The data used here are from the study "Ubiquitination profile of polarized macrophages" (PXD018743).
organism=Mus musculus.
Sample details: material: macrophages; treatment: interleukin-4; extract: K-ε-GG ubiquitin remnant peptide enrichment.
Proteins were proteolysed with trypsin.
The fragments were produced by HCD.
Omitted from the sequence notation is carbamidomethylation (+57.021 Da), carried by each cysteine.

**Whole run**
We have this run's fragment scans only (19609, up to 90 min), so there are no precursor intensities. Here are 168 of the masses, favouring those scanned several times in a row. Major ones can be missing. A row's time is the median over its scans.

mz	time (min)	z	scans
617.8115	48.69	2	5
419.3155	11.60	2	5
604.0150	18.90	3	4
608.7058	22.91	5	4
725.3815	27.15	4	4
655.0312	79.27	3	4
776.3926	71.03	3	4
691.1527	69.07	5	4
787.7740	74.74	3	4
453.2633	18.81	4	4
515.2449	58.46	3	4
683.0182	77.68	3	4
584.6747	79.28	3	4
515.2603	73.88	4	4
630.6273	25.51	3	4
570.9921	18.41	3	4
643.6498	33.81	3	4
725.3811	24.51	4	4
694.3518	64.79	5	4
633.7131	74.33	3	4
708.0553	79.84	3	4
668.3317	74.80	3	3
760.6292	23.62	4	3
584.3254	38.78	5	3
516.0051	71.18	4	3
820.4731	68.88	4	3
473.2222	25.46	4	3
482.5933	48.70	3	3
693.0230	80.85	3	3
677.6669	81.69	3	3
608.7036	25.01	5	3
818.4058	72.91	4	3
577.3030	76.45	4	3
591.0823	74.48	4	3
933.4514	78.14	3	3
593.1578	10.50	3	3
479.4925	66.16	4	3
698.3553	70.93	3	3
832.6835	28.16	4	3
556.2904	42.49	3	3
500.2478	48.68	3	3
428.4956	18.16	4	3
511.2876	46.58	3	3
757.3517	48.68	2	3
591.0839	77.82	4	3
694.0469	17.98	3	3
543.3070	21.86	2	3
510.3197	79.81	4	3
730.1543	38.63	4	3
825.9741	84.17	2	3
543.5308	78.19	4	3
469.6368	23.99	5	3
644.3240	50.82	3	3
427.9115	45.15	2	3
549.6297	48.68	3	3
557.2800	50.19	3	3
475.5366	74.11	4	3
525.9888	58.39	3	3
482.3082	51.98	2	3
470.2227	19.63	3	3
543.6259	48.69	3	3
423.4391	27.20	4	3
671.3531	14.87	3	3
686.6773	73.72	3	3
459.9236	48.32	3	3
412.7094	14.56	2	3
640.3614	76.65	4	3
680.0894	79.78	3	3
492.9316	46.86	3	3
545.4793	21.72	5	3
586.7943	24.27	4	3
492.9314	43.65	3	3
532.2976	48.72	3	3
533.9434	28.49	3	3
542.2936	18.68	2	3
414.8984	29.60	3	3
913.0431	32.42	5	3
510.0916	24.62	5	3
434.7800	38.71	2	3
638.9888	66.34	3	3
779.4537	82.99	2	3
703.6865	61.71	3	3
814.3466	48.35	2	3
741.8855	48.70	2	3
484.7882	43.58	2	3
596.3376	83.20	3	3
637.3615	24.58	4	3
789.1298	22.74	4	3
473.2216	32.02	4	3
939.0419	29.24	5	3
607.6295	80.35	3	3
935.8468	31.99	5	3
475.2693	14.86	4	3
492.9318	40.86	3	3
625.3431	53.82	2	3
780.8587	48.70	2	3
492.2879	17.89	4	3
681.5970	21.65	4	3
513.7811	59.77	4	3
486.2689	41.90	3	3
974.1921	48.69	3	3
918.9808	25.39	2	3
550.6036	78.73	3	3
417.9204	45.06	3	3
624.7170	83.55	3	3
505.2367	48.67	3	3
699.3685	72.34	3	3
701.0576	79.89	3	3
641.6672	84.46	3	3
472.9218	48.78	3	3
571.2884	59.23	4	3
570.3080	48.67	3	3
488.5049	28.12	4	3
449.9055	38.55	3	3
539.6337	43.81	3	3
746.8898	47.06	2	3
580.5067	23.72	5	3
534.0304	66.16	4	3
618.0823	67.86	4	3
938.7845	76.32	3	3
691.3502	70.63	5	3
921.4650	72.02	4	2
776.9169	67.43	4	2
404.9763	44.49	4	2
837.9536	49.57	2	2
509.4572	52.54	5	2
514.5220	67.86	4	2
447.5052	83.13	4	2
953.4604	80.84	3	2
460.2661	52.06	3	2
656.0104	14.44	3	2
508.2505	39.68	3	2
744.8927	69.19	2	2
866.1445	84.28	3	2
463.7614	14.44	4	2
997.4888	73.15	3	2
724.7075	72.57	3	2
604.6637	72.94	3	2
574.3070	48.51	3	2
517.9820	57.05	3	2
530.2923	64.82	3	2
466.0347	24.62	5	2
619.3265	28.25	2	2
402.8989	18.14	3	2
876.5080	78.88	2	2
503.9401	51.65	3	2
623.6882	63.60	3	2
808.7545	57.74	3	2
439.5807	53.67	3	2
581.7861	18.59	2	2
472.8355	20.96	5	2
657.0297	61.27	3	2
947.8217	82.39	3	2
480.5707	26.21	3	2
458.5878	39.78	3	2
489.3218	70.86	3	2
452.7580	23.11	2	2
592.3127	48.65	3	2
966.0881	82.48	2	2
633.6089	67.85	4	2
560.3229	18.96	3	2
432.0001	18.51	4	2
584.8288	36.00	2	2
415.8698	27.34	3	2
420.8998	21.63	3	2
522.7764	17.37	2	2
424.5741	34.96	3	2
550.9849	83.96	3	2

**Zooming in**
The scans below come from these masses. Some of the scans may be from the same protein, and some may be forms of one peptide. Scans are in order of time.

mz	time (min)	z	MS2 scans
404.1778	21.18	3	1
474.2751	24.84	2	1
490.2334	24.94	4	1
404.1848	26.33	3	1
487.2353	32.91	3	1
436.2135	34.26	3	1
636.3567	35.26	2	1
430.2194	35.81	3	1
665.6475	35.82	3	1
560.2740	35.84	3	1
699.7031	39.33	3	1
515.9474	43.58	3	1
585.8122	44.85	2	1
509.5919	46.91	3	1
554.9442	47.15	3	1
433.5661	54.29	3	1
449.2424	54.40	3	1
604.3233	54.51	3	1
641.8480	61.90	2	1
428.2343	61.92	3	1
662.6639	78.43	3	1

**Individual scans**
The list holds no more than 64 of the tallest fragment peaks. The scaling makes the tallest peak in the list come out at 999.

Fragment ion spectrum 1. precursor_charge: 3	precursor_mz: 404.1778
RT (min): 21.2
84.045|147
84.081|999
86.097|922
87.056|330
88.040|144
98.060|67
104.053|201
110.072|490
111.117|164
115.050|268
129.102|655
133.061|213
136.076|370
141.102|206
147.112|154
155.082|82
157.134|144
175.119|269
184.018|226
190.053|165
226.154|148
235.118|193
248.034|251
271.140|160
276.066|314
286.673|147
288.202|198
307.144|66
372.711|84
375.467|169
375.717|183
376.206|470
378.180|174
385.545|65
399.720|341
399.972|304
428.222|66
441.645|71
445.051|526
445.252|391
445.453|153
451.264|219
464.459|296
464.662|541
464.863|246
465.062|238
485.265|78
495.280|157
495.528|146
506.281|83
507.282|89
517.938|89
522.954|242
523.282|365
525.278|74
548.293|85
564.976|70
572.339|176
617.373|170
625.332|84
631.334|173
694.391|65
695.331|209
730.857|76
Peptide call: DCSK[GG]DLACK, probability 40%
Protein: Signal-induced proliferation-associated 1-like protein 2 (Sipa1l2, Q80TE4), if the peptide is right
Peak labels:
84.08	K-NH3 immonium
86.10	L/I immonium
88.04	a1
129.10	y1-H2O
147.11	y1
276.07	b2
307.14	y2
378.18	y3

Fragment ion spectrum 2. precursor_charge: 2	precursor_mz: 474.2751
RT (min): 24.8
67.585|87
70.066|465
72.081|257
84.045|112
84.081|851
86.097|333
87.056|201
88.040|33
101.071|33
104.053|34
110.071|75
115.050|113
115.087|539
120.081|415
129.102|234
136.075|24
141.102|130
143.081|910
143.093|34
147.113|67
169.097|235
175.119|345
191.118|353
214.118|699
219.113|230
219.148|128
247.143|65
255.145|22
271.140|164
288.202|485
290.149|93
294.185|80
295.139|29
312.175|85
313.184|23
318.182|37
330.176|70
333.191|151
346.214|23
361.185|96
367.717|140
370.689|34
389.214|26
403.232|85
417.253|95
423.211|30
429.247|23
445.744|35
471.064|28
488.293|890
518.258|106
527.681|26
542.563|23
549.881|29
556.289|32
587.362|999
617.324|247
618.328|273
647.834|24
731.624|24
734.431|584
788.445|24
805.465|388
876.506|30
Peptide call: AAAFVAK[GG]R, probability 99%
Protein: ATP-dependent RNA helicase DHX58 (Dhx58, Q99J87)
Peak labels:
72.08	V immonium
115.09	a2
120.08	F immonium
143.08	b2
175.12	y1
191.12	int(AF-CO)
214.12	b3
219.11	int(AF)
219.15	int(FV-CO)
247.14	int(FV)
290.15	int(AAF)
294.19	y4++
318.18	int(AFV)
333.19	a4
361.19	b4
367.72	y5++
403.23	y6++
417.25	y2
488.29	y3
587.36	y4
734.43	y5
788.45	y6-NH3
805.47	y6
876.51	y7

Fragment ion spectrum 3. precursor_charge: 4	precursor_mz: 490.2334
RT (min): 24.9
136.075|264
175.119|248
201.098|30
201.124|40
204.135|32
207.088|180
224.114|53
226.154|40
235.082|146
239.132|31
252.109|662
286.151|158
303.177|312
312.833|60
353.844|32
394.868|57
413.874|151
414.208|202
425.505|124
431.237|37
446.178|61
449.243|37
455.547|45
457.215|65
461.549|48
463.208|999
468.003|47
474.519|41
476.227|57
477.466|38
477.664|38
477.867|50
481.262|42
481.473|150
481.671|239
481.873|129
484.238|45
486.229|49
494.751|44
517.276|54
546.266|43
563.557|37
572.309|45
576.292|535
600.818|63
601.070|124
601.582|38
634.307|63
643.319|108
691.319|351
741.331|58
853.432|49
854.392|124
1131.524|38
Peptide call: HNPKPCK[GG]QYDLCQR, probability 95%
Protein: ATP-dependent RNA helicase DHX58 (Dhx58, Q99J87)
Peak labels:
136.08	Y immonium
175.12	y1
224.11	a2
226.15	int(PK)
235.08	b2-NH3
239.13	b4++
252.11	b2
286.15	y2-NH3
303.18	y2
446.18	y3-NH3
461.55	b10+++
463.21	y3
576.29	y4
634.31	b9++
691.32	y5
741.33	y10++
853.43	int(PKPCK[GG]Q)

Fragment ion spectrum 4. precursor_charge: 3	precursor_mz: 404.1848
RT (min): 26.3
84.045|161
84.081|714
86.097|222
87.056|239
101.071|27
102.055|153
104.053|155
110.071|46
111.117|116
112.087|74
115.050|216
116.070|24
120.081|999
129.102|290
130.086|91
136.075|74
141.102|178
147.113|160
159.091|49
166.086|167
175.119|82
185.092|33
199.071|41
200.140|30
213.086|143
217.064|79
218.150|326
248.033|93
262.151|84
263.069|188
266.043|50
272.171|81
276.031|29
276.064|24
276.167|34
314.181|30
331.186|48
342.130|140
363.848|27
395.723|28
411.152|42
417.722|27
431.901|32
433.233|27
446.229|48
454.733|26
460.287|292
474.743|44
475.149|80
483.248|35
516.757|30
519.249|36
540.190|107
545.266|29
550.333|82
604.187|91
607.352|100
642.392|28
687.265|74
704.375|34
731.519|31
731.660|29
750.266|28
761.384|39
Peptide call: M[Oxidation]DPDEFK[GG]AK, probability 99%
Protein: ATP-dependent RNA helicase DHX58 (Dhx58, Q99J87)
Peak labels:
84.05	E-H2O immonium
84.08	K-NH3 immonium
102.06	E immonium
104.05	M immonium
120.08	F immonium
129.10	y1-H2O
130.09	y1-NH3
147.11	y1
199.07	b2-CH4SO
200.14	y2-H2O
218.15	y2
263.07	b2
342.13	int(PDE)
411.15	b4-CH4SO
460.29	y3
474.74	y7++
475.15	b4
540.19	b5-CH4SO
604.19	b5
607.35	y4
687.27	b6-CH4SO

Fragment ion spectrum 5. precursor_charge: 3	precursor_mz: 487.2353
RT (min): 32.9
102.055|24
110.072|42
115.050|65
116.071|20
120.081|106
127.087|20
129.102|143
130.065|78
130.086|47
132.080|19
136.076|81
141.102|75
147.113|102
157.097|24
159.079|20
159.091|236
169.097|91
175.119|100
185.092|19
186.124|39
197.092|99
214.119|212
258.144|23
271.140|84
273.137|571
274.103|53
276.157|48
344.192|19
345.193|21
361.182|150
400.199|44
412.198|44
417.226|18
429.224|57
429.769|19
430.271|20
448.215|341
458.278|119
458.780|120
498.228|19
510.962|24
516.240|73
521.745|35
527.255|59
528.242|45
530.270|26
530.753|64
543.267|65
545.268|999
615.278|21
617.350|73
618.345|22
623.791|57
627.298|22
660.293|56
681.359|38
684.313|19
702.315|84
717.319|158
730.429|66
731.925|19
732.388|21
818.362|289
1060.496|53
Peptide call: VNWK[GG]TGDPSGER, probability 99%
Protein: Macrophage mannose receptor 1 (Mrc1, Q61830)
Peak labels:
102.06	E immonium
157.10	int(PS-CO)
159.09	W immonium
175.12	y1
185.09	int(PS)
186.12	a2
197.09	b2-NH3
214.12	b2
273.14	y5++
274.10	int(TGD)
344.19	int(K[GG]T)
361.18	y3
400.20	b3
429.22	int(WK[GG])
448.22	y4
498.23	b8-NH3++
516.24	int(K[GG]TGD)
521.75	y9-H2O++
527.26	y5-H2O
528.24	y5-NH3
530.27	int(WK[GG]T)
530.75	y9++
543.27	int(NWK[GG])
545.27	y5
615.28	y10-NH3++
623.79	y10++
660.29	y6
717.32	y7
818.36	y8
1060.50	y9

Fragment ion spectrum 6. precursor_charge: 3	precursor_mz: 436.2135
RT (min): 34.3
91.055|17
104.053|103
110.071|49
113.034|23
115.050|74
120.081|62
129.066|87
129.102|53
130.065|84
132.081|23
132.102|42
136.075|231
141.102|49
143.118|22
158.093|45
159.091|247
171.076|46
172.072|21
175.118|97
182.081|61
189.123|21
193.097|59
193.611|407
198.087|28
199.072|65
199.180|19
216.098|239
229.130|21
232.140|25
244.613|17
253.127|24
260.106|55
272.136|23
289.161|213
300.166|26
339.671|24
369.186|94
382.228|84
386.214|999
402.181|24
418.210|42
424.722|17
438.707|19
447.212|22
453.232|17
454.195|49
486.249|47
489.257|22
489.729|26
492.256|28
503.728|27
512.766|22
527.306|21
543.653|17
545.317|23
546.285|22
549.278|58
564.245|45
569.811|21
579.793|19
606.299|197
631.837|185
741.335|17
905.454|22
Peptide call: TNWGK[GG]GYPGGR, probability 99%
Protein: Macrophage mannose receptor 1 (Mrc1, Q61830)
Peak labels:
115.05	int(GG)
136.08	Y immonium
158.09	y1-NH3
159.09	W immonium
175.12	y1
193.61	y4++
198.09	b2-H2O
199.07	b2-NH3
216.10	b2
232.14	y2
272.14	y3-NH3
289.16	y3
300.17	int(GK[GG])
369.19	y4-NH3
386.21	y4
402.18	b3
424.72	y7++
453.23	y8++
486.25	int(WGK[GG])
549.28	y5
606.30	y6
741.34	b6-NH3
905.45	y8

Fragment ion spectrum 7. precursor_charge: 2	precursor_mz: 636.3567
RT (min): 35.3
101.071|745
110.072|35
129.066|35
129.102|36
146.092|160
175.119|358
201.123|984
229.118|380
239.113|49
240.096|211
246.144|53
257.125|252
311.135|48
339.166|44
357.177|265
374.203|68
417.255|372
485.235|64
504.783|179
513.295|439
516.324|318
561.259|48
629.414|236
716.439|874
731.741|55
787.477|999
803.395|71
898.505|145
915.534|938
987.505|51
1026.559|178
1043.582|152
Peptide call: DLQQASLVK[GG]R, probability 99%
Protein: ATP-dependent RNA helicase DHX58 (Dhx58, Q99J87)
Peak labels:
101.07	Q immonium
175.12	y1
201.12	a2
229.12	b2
257.13	int(QQ)
339.17	b3-H2O
357.18	b3
417.26	y2
485.24	b4
513.30	y8-H2O++
516.32	y3
629.41	y4
716.44	y5
787.48	y6
898.51	y7-NH3
915.53	y7
1026.56	y8-NH3
1043.58	y8

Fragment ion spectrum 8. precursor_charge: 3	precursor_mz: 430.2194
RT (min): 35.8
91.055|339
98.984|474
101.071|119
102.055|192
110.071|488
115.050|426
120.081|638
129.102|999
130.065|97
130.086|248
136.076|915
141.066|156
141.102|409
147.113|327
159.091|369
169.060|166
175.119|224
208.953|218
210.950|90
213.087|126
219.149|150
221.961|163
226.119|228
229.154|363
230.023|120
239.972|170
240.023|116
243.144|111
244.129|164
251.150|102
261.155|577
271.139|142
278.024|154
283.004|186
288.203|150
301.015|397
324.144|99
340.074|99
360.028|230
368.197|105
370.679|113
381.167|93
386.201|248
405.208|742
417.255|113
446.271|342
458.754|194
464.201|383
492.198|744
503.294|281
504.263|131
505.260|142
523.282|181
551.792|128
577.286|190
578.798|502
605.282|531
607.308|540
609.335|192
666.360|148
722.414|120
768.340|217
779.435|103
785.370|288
Peptide call: EGWHLYK[GG]NK, probability 99%
Protein: Macrophage mannose receptor 1 (Mrc1, Q61830)
Peak labels:
102.06	a1
110.07	H immonium
129.10	y1-H2O
130.09	y1-NH3
136.08	Y immonium
147.11	y1
159.09	W immonium
169.06	b2-H2O
243.14	y2-H2O
244.13	y2-NH3
261.16	y2
368.20	y7+++
381.17	int(GWH)
458.75	y6++
492.20	b4-H2O
503.29	y3
551.79	y7++
605.28	b5-H2O
666.36	y4
768.34	b6-H2O
779.44	y5

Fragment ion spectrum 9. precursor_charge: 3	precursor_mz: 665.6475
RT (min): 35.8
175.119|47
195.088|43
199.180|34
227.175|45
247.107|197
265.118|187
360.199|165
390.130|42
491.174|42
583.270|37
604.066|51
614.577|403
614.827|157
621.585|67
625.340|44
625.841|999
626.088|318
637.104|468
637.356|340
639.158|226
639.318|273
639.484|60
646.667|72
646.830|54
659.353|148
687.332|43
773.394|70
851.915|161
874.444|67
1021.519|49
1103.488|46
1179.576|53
Peptide call: EYDTIGHSAFTNGK[GG]GQR, probability 99%
Protein: DnaJ homolog subfamily B member 9 (Dnajb9, Q9QYI6)
Peak labels:
175.12	y1
265.12	a2
360.20	y3
390.13	b3-H2O
491.17	b4-H2O
659.35	y5
687.33	y12++
773.39	y6
851.92	y15++
874.44	y7
1021.52	y8
1103.49	b10-H2O
1179.58	y10

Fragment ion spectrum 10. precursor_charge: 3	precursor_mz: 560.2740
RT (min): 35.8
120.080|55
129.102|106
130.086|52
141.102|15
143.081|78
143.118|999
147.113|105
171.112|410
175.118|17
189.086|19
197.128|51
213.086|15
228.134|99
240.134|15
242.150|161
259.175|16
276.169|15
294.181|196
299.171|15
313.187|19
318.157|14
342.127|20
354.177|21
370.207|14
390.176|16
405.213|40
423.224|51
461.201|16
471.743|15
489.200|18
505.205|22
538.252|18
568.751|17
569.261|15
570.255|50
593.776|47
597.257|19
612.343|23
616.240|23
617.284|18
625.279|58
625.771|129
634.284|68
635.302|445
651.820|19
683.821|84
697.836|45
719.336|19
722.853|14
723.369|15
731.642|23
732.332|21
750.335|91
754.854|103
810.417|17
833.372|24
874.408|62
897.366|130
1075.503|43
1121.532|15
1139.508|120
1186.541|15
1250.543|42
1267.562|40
Peptide call: AVAAVQK[GG]M[Oxidation]DPDEFK, probability 99%
Protein: ATP-dependent RNA helicase DHX58 (Dhx58, Q99J87)
Peak labels:
120.08	F immonium
129.10	y1-H2O
130.09	y1-NH3
143.08	int(AA)
143.12	a2
147.11	y1
171.11	b2
213.09	int(DP)
228.13	int(VQ)
242.15	b3
276.17	y2-H2O
294.18	y2
299.17	int(AVQ)
313.19	b4
318.16	y5++
342.13	int(PDE)
370.21	int(AAVQ)
405.21	y3-H2O
423.22	y3
489.20	int(PDEF)
505.21	int(K[GG]M[Oxidation]D)
538.25	y4
570.26	y8++
625.28	y9-H2O++
625.77	y9-NH3++
634.28	y9++
635.30	y5
651.82	y10-CH4SO++
683.82	y10++
719.34	y11++
722.85	y12-CH4SO++
750.34	y6
754.85	y12++
833.37	y7-CH4SO
897.37	y7
1075.50	y8-CH4SO
1139.51	y8
1250.54	y9-NH3
1267.56	y9

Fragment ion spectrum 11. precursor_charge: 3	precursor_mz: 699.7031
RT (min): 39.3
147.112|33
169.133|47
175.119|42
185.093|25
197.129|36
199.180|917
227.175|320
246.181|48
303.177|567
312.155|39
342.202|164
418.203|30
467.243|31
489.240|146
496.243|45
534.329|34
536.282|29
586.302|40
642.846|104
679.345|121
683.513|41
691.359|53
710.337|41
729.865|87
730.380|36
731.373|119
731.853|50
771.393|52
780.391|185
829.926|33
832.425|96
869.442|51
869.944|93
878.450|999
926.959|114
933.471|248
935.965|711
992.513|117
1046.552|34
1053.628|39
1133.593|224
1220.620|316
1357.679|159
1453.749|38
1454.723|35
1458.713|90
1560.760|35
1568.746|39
Peptide call: IIDPVTTHSSITTK[GG]ADQR, probability 99%
Protein: Macrophage mannose receptor 1 (Mrc1, Q61830)
Peak labels:
169.13	int(PV-CO)
175.12	y1
197.13	int(PV)
199.18	a2
227.18	b2
303.18	y2
312.16	int(DPV)
342.20	b3
418.20	y3
467.24	y7++
489.24	y4
536.28	int(PVTTH)
679.35	y11++
729.87	y12++
731.37	y5
771.39	y13-H2O++
780.39	y13++
829.93	y14++
832.43	y6
869.44	y15-H2O++
869.94	y15-NH3++
878.45	y15++
926.96	y16-H2O++
933.47	y7
935.97	y16++
992.51	y17++
1046.55	y8
1133.59	y9
1220.62	y10
1357.68	y11
1458.71	y12

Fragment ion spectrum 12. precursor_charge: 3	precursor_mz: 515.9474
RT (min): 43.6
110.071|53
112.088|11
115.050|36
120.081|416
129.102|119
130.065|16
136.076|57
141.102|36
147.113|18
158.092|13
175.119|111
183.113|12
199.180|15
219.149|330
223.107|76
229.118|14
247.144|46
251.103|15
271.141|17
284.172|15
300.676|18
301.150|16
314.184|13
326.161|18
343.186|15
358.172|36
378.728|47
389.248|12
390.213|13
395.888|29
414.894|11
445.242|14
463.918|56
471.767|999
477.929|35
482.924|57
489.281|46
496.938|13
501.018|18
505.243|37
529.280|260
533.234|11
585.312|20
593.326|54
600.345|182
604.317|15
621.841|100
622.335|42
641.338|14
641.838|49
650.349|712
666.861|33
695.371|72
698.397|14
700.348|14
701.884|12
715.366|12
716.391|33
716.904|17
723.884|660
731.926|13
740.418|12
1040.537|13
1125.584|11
Peptide call: VFK[GG]DWRPGGTIR, probability 99%
Protein: ATP-dependent RNA helicase DHX58 (Dhx58, Q99J87)
Peak labels:
112.09	R-NH3 immonium
115.05	int(GG)
120.08	F immonium
158.09	y1-NH3
175.12	y1
219.15	a2
247.14	b2
300.68	y6++
343.19	int(WR)
358.17	int(K[GG]D)
378.73	y7++
389.25	y3
390.21	int(FK[GG])
471.77	y8++
482.92	y11+++
489.28	b3
505.24	int(FK[GG]D)
529.28	y9++
600.35	y6
641.34	y10-H2O++
641.84	y10-NH3++
650.35	y10++
700.35	int(K[GG]DWR)
715.37	y11-NH3++
723.88	y11++

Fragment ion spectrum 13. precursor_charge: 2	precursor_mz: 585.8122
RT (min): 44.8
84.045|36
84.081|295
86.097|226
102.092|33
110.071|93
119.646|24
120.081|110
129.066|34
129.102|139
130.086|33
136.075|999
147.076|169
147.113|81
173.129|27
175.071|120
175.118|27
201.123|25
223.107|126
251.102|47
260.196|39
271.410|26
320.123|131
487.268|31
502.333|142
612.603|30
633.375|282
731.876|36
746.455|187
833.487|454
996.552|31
Peptide call: SSYSLMK[GG]LK, probability 99%
Protein: Macrophage mannose receptor 1 (Mrc1, Q61830)
Peak labels:
84.08	K-NH3 immonium
86.10	L/I immonium
129.10	y1-H2O
130.09	y1-NH3
136.08	Y immonium
147.08	a2
147.11	y1
173.13	int(SL-CO)
175.07	b2
201.12	int(SL)
223.11	int(SY-CO)
251.10	int(SY)
260.20	y2
320.12	b3-H2O
487.27	int(LMK[GG])
502.33	y3
633.38	y4
746.46	y5
833.49	y6
996.55	y7

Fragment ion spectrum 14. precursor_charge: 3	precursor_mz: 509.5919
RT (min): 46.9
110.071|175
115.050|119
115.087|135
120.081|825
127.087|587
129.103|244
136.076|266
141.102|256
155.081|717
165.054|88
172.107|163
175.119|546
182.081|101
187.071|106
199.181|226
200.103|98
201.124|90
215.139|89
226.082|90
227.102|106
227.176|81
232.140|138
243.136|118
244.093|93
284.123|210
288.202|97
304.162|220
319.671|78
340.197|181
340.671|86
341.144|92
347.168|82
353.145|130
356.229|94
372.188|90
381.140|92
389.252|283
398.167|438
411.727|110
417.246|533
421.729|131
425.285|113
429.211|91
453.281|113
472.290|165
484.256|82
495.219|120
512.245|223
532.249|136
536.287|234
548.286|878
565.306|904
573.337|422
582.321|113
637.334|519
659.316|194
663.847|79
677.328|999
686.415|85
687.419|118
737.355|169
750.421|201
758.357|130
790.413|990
Peptide call: GPENPK[GG]LEMLER, probability 99%
Protein: ATP-dependent RNA helicase DHX58 (Dhx58, Q99J87)
Peak labels:
127.09	a2
155.08	b2
175.12	y1
215.14	int(LE-CO)
226.08	int(EN-H2O)
227.10	int(PE)
243.14	int(LE)
244.09	int(EN)
284.12	b3
304.16	y2
340.20	int(PK[GG])
341.14	int(PEN)
356.23	int(K[GG]L)
381.14	b4-NH3
398.17	b4
417.25	y3
453.28	int(PK[GG]L)
495.22	b5
548.29	y4
565.31	y8++
582.32	int(PK[GG]LE)
659.32	y5-H2O
677.33	y5
737.36	b6
790.41	y6

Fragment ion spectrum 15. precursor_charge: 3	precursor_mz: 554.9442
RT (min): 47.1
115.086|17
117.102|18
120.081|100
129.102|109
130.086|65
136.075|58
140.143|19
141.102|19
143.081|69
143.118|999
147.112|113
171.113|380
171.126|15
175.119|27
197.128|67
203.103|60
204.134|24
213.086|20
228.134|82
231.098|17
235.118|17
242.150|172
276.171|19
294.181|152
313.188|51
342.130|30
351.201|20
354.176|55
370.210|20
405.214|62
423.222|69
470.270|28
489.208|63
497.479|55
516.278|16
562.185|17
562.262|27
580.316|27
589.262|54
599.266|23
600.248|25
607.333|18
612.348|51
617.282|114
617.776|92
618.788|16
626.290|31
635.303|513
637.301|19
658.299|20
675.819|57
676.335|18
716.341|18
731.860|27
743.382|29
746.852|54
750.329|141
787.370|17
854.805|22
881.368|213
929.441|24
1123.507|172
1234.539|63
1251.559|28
Compared with scan 10, the neutral mass is about 15.99 Da lighter. Recurring here: scan 10's b2, b3, b4, y1, y2, y3, y5 and y6. Moved by the same mass, divided by the ion's charge: that scan's y7 to 881.37, y8 to 1123.51, y8++ to 562.26, y9 to 1251.56, y9++ to 626.29.
Peptide call: AVAAVQK[GG]MDPDEFK, probability 99%
Protein: ATP-dependent RNA helicase DHX58 (Dhx58, Q99J87)
Peak labels:
115.09	int(AA-CO)
120.08	F immonium
129.10	y1-H2O
130.09	y1-NH3
143.08	int(AA)
143.12	a2
147.11	y1
171.11	b2
213.09	int(DP)
228.13	int(VQ)
242.15	b3
276.17	y2-H2O
294.18	y2
313.19	b4
342.13	int(PDE)
370.21	int(AAVQ)
405.21	y3-H2O
423.22	y3
470.27	int(VQK[GG])
562.26	y8++
617.78	y9-NH3++
626.29	y9++
635.30	y5
675.82	y10++
746.85	y12++
750.33	y6
881.37	y7
1123.51	y8
1234.54	y9-NH3
1251.56	y9

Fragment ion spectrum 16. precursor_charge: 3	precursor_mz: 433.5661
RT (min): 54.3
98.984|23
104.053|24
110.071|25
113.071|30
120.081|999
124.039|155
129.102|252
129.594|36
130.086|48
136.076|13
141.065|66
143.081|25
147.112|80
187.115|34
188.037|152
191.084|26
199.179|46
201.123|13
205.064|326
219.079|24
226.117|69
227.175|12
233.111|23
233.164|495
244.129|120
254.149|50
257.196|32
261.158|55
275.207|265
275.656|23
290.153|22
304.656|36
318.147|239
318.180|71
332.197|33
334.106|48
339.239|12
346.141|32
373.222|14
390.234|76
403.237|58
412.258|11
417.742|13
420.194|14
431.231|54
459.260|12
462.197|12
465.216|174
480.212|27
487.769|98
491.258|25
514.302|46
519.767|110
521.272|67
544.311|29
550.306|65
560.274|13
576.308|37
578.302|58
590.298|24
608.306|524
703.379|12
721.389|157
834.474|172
Peptide call: FIGM[Oxidation]LISMDKK, probability 99%
Protein: Macrophage mannose receptor 1 (Mrc1, Q61830)
Peak labels:
104.05	M immonium
120.08	F immonium
129.10	y1-H2O
129.59	y2-NH3++
130.09	y1-NH3
147.11	y1
191.08	int(SM-CO)
199.18	int(LI-CO)
201.12	int(IS)
205.06	int(GM[Oxidation])
219.08	int(SM)
227.18	int(LI)
233.16	a2
244.13	int(DK)
257.20	y2-H2O
261.16	b2
275.21	y2
304.66	y5++
318.15	int(IGM[Oxidation])
318.18	b3
334.11	int(SMD)
390.23	y3
417.74	y7++
431.23	int(IGM[Oxidation]L)
459.26	y8-CH4SO++
462.20	int(SMDK)
465.22	b4
487.77	y9-CH4SO++
491.26	y8++
514.30	b5-CH4SO
519.77	y9++
521.27	y4
544.31	y10-CH4SO++
550.31	a5
576.31	y10++
578.30	b5
590.30	y5-H2O
608.31	y5
703.38	y6-H2O
721.39	y6
834.47	y7

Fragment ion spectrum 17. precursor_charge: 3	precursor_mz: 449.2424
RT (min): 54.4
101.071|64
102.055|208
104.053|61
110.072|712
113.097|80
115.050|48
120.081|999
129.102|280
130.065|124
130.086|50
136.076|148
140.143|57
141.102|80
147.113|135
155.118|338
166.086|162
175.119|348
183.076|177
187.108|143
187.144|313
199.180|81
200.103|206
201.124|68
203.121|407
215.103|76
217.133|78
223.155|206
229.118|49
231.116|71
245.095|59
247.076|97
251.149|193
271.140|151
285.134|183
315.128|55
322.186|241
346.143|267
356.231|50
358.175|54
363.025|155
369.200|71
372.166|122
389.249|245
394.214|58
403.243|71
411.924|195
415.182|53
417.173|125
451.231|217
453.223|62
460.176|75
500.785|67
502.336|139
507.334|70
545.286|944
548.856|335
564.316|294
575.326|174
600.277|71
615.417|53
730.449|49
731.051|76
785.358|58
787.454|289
Peptide call: AQDPFGDLIK[GG]K, probability 99%
Protein: ATP-dependent RNA helicase DHX58 (Dhx58, Q99J87)
Peak labels:
101.07	Q immonium
120.08	F immonium
129.10	y1-H2O
130.09	y1-NH3
147.11	y1
183.08	b2-NH3
200.10	b2
315.13	b3
389.25	y2
417.17	int(DPFG)
502.34	y3
615.42	y4
730.45	y5
787.45	y6

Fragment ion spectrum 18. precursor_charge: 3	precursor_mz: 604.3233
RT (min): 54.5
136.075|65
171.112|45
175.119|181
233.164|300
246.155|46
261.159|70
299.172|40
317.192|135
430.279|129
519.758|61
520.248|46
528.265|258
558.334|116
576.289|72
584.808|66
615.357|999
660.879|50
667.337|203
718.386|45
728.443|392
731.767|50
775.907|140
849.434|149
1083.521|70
Peptide call: LFDDHK[GG]NVLGQLAAR, probability 99%
Protein: ATP-dependent RNA helicase DHX58 (Dhx58, Q99J87)
Peak labels:
171.11	int(LG)
175.12	y1
233.16	a2
246.16	y2
261.16	b2
299.17	int(LGQ)
317.19	y3
430.28	y4
558.33	y5
615.36	y6
660.88	y11++
718.39	y12++
728.44	y7
775.91	y13++
849.43	y14++
1083.52	b8

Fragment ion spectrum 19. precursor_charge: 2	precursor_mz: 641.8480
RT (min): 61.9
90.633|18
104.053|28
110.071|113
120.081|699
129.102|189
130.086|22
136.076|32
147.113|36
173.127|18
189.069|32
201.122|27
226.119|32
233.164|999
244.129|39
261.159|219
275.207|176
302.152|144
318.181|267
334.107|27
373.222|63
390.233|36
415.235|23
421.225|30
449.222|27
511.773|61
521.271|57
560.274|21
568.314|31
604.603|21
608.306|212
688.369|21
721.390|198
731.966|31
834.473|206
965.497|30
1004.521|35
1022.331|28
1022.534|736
Against scan 16, this peptide measures about 16.00 Da lighter. Recurring here: that scan's b3, y1, y2, y3, y4, y5, y6 and y7. Shifted by that mass, divided by the ion's charge: scan 16's b4 to 449.22, y9++ to 511.77, y10++ to 568.31.
Peptide call: FIGMLISMDKK, probability 99%
Protein: Macrophage mannose receptor 1 (Mrc1, Q61830)
Peak labels:
104.05	M immonium
120.08	F immonium
129.10	y1-H2O
130.09	y1-NH3
147.11	y1
173.13	int(IS-CO)
189.07	int(GM)
201.12	int(IS)
233.16	a2
244.13	int(DK)
261.16	b2
275.21	y2
302.15	int(IGM)
318.18	b3
334.11	int(SMD)
390.23	y3
415.24	int(IGML)
421.23	a4
449.22	b4
511.77	y9++
521.27	y4
568.31	y10++
608.31	y5
721.39	y6
834.47	y7
1004.52	y9-H2O
1022.53	y9

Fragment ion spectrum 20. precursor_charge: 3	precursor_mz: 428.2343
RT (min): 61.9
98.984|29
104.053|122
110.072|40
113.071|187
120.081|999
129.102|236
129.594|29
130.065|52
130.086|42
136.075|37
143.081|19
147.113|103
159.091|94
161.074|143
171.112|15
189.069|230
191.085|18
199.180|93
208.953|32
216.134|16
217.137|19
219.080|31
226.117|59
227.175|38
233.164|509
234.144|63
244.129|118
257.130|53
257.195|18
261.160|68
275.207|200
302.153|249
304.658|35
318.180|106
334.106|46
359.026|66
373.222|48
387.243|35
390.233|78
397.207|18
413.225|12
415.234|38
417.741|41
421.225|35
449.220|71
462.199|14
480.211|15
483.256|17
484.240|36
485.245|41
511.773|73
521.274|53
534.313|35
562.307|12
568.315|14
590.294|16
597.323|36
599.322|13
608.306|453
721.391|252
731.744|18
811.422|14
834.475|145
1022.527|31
Same neutral mass as scan 19, in a different charge state and at about the same time. The peaks in common include scan 19's y3, y4, y5, y6, y7, y9, y9++ and y10++.
Peptide call: FIGMLISMDKK, probability 99%
Protein: Macrophage mannose receptor 1 (Mrc1, Q61830)
Peak labels:
104.05	M immonium
120.08	F immonium
129.10	y1-H2O
129.59	y2-NH3++
130.09	y1-NH3
147.11	y1
161.07	int(GM-CO)
171.11	int(IG)
189.07	int(GM)
191.09	int(SM-CO)
199.18	int(LI-CO)
216.13	int(DK-CO)
219.08	int(SM)
227.18	int(LI)
233.16	a2
244.13	int(DK)
257.20	y2-H2O
261.16	b2
275.21	y2
302.15	int(IGM)
304.66	y5++
318.18	b3
334.11	int(SMD)
390.23	y3
415.23	int(IGML)
417.74	y7++
421.23	a4
449.22	b4
462.20	int(SMDK)
483.26	y8++
511.77	y9++
521.27	y4
534.31	a5
562.31	b5
568.32	y10++
590.29	y5-H2O
608.31	y5
721.39	y6
834.48	y7
1022.53	y9

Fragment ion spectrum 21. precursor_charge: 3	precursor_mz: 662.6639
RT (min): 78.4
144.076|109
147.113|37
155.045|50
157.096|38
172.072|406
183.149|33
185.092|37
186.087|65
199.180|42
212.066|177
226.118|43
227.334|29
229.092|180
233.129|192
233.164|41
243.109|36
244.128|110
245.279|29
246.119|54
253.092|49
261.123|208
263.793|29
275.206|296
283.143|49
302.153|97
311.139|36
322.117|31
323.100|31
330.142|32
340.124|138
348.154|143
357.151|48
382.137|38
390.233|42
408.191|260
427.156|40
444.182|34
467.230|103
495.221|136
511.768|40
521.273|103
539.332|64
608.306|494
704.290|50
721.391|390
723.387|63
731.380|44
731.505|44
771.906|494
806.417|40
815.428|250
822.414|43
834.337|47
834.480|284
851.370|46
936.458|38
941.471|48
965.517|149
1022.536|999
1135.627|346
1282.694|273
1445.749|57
Against scan 19, the neutral mass is about 703.29 Da heavier. Recurring here: that scan's y2, y3, y4, y5, y6, y7, y9 and y9++.
Peptide call: NGGQSPYFIGMLISMDKK, probability 99%
Protein: Macrophage mannose receptor 1 (Mrc1, Q61830)
Peak labels:
144.08	a2
147.11	y1
155.05	b2-NH3
157.10	int(SP-CO)
172.07	b2
185.09	int(SP)
186.09	int(GQ)
212.07	b3-NH3
229.09	b3
233.13	int(PY-CO)
243.11	int(GGQ)
244.13	int(DK)
261.12	int(PY)
275.21	y2
283.14	int(YF-CO)
302.15	int(IGM)
311.14	int(YF)
330.14	int(GGQS)
340.12	b4-NH3
348.15	int(SPY)
357.15	b4
390.23	y3
408.19	int(PYF)
427.16	b5-NH3
444.18	b5
495.22	int(SPYF)
511.77	y9++
521.27	y4
608.31	y5
704.29	b7
721.39	y6
723.39	y12++
771.91	y13++
806.42	y14-H2O++
815.43	y14++
834.34	b8-NH3
834.48	y7
851.37	b8
936.46	y17++
965.52	y8
1022.54	y9
1135.63	y10
1282.69	y11
1445.75	y12

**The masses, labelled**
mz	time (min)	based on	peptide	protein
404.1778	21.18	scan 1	DCSK[GG]DLACK (only a guess)	Sipa1l2, if the peptide is right
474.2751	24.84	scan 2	AAAFVAK[GG]R	Dhx58
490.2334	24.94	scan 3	HNPKPCK[GG]QYDLCQR	Dhx58
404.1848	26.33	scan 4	M[Oxidation]DPDEFK[GG]AK	Dhx58
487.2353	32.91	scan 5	VNWK[GG]TGDPSGER	Mrc1
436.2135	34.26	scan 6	TNWGK[GG]GYPGGR	Mrc1
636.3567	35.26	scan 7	DLQQASLVK[GG]R	Dhx58
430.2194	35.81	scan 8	EGWHLYK[GG]NK	Mrc1
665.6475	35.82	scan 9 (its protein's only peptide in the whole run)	EYDTIGHSAFTNGK[GG]GQR	Dnajb9 (rests on one peptide)
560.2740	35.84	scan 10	AVAAVQK[GG]M[Oxidation]DPDEFK	Dhx58
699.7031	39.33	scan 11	IIDPVTTHSSITTK[GG]ADQR	Mrc1
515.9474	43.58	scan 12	VFK[GG]DWRPGGTIR	Dhx58
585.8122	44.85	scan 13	SSYSLMK[GG]LK	Mrc1
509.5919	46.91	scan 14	GPENPK[GG]LEMLER	Dhx58
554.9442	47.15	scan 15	AVAAVQK[GG]MDPDEFK	Dhx58
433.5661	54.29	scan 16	FIGM[Oxidation]LISMDKK	Mrc1
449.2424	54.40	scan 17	AQDPFGDLIK[GG]K	Dhx58
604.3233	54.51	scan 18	LFDDHK[GG]NVLGQLAAR	Dhx58
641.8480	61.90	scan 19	FIGMLISMDKK	Mrc1
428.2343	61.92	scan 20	FIGMLISMDKK	Mrc1
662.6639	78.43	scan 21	NGGQSPYFIGMLISMDKK	Mrc1

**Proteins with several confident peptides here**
- Scans 2, 3, 4, 7, 10, 12, 14, 15, 17 and 18: 9 peptides of ATP-dependent RNA helicase DHX58 (Dhx58, Q99J87). These scans cover residues 33-40, 210-223, 225-235, 330-356, 506-521, 524-533 and 600-611 of its 678 residues.
- Scans 5, 6, 8, 11, 13, 16, 19, 20 and 21: 7 peptides of Macrophage mannose receptor 1 (Mrc1, Q61830). These scans cover residues 854-871, 946-954, 1030-1040, 1104-1112, 1317-1328 and 1359-1376 of its 1456 residues.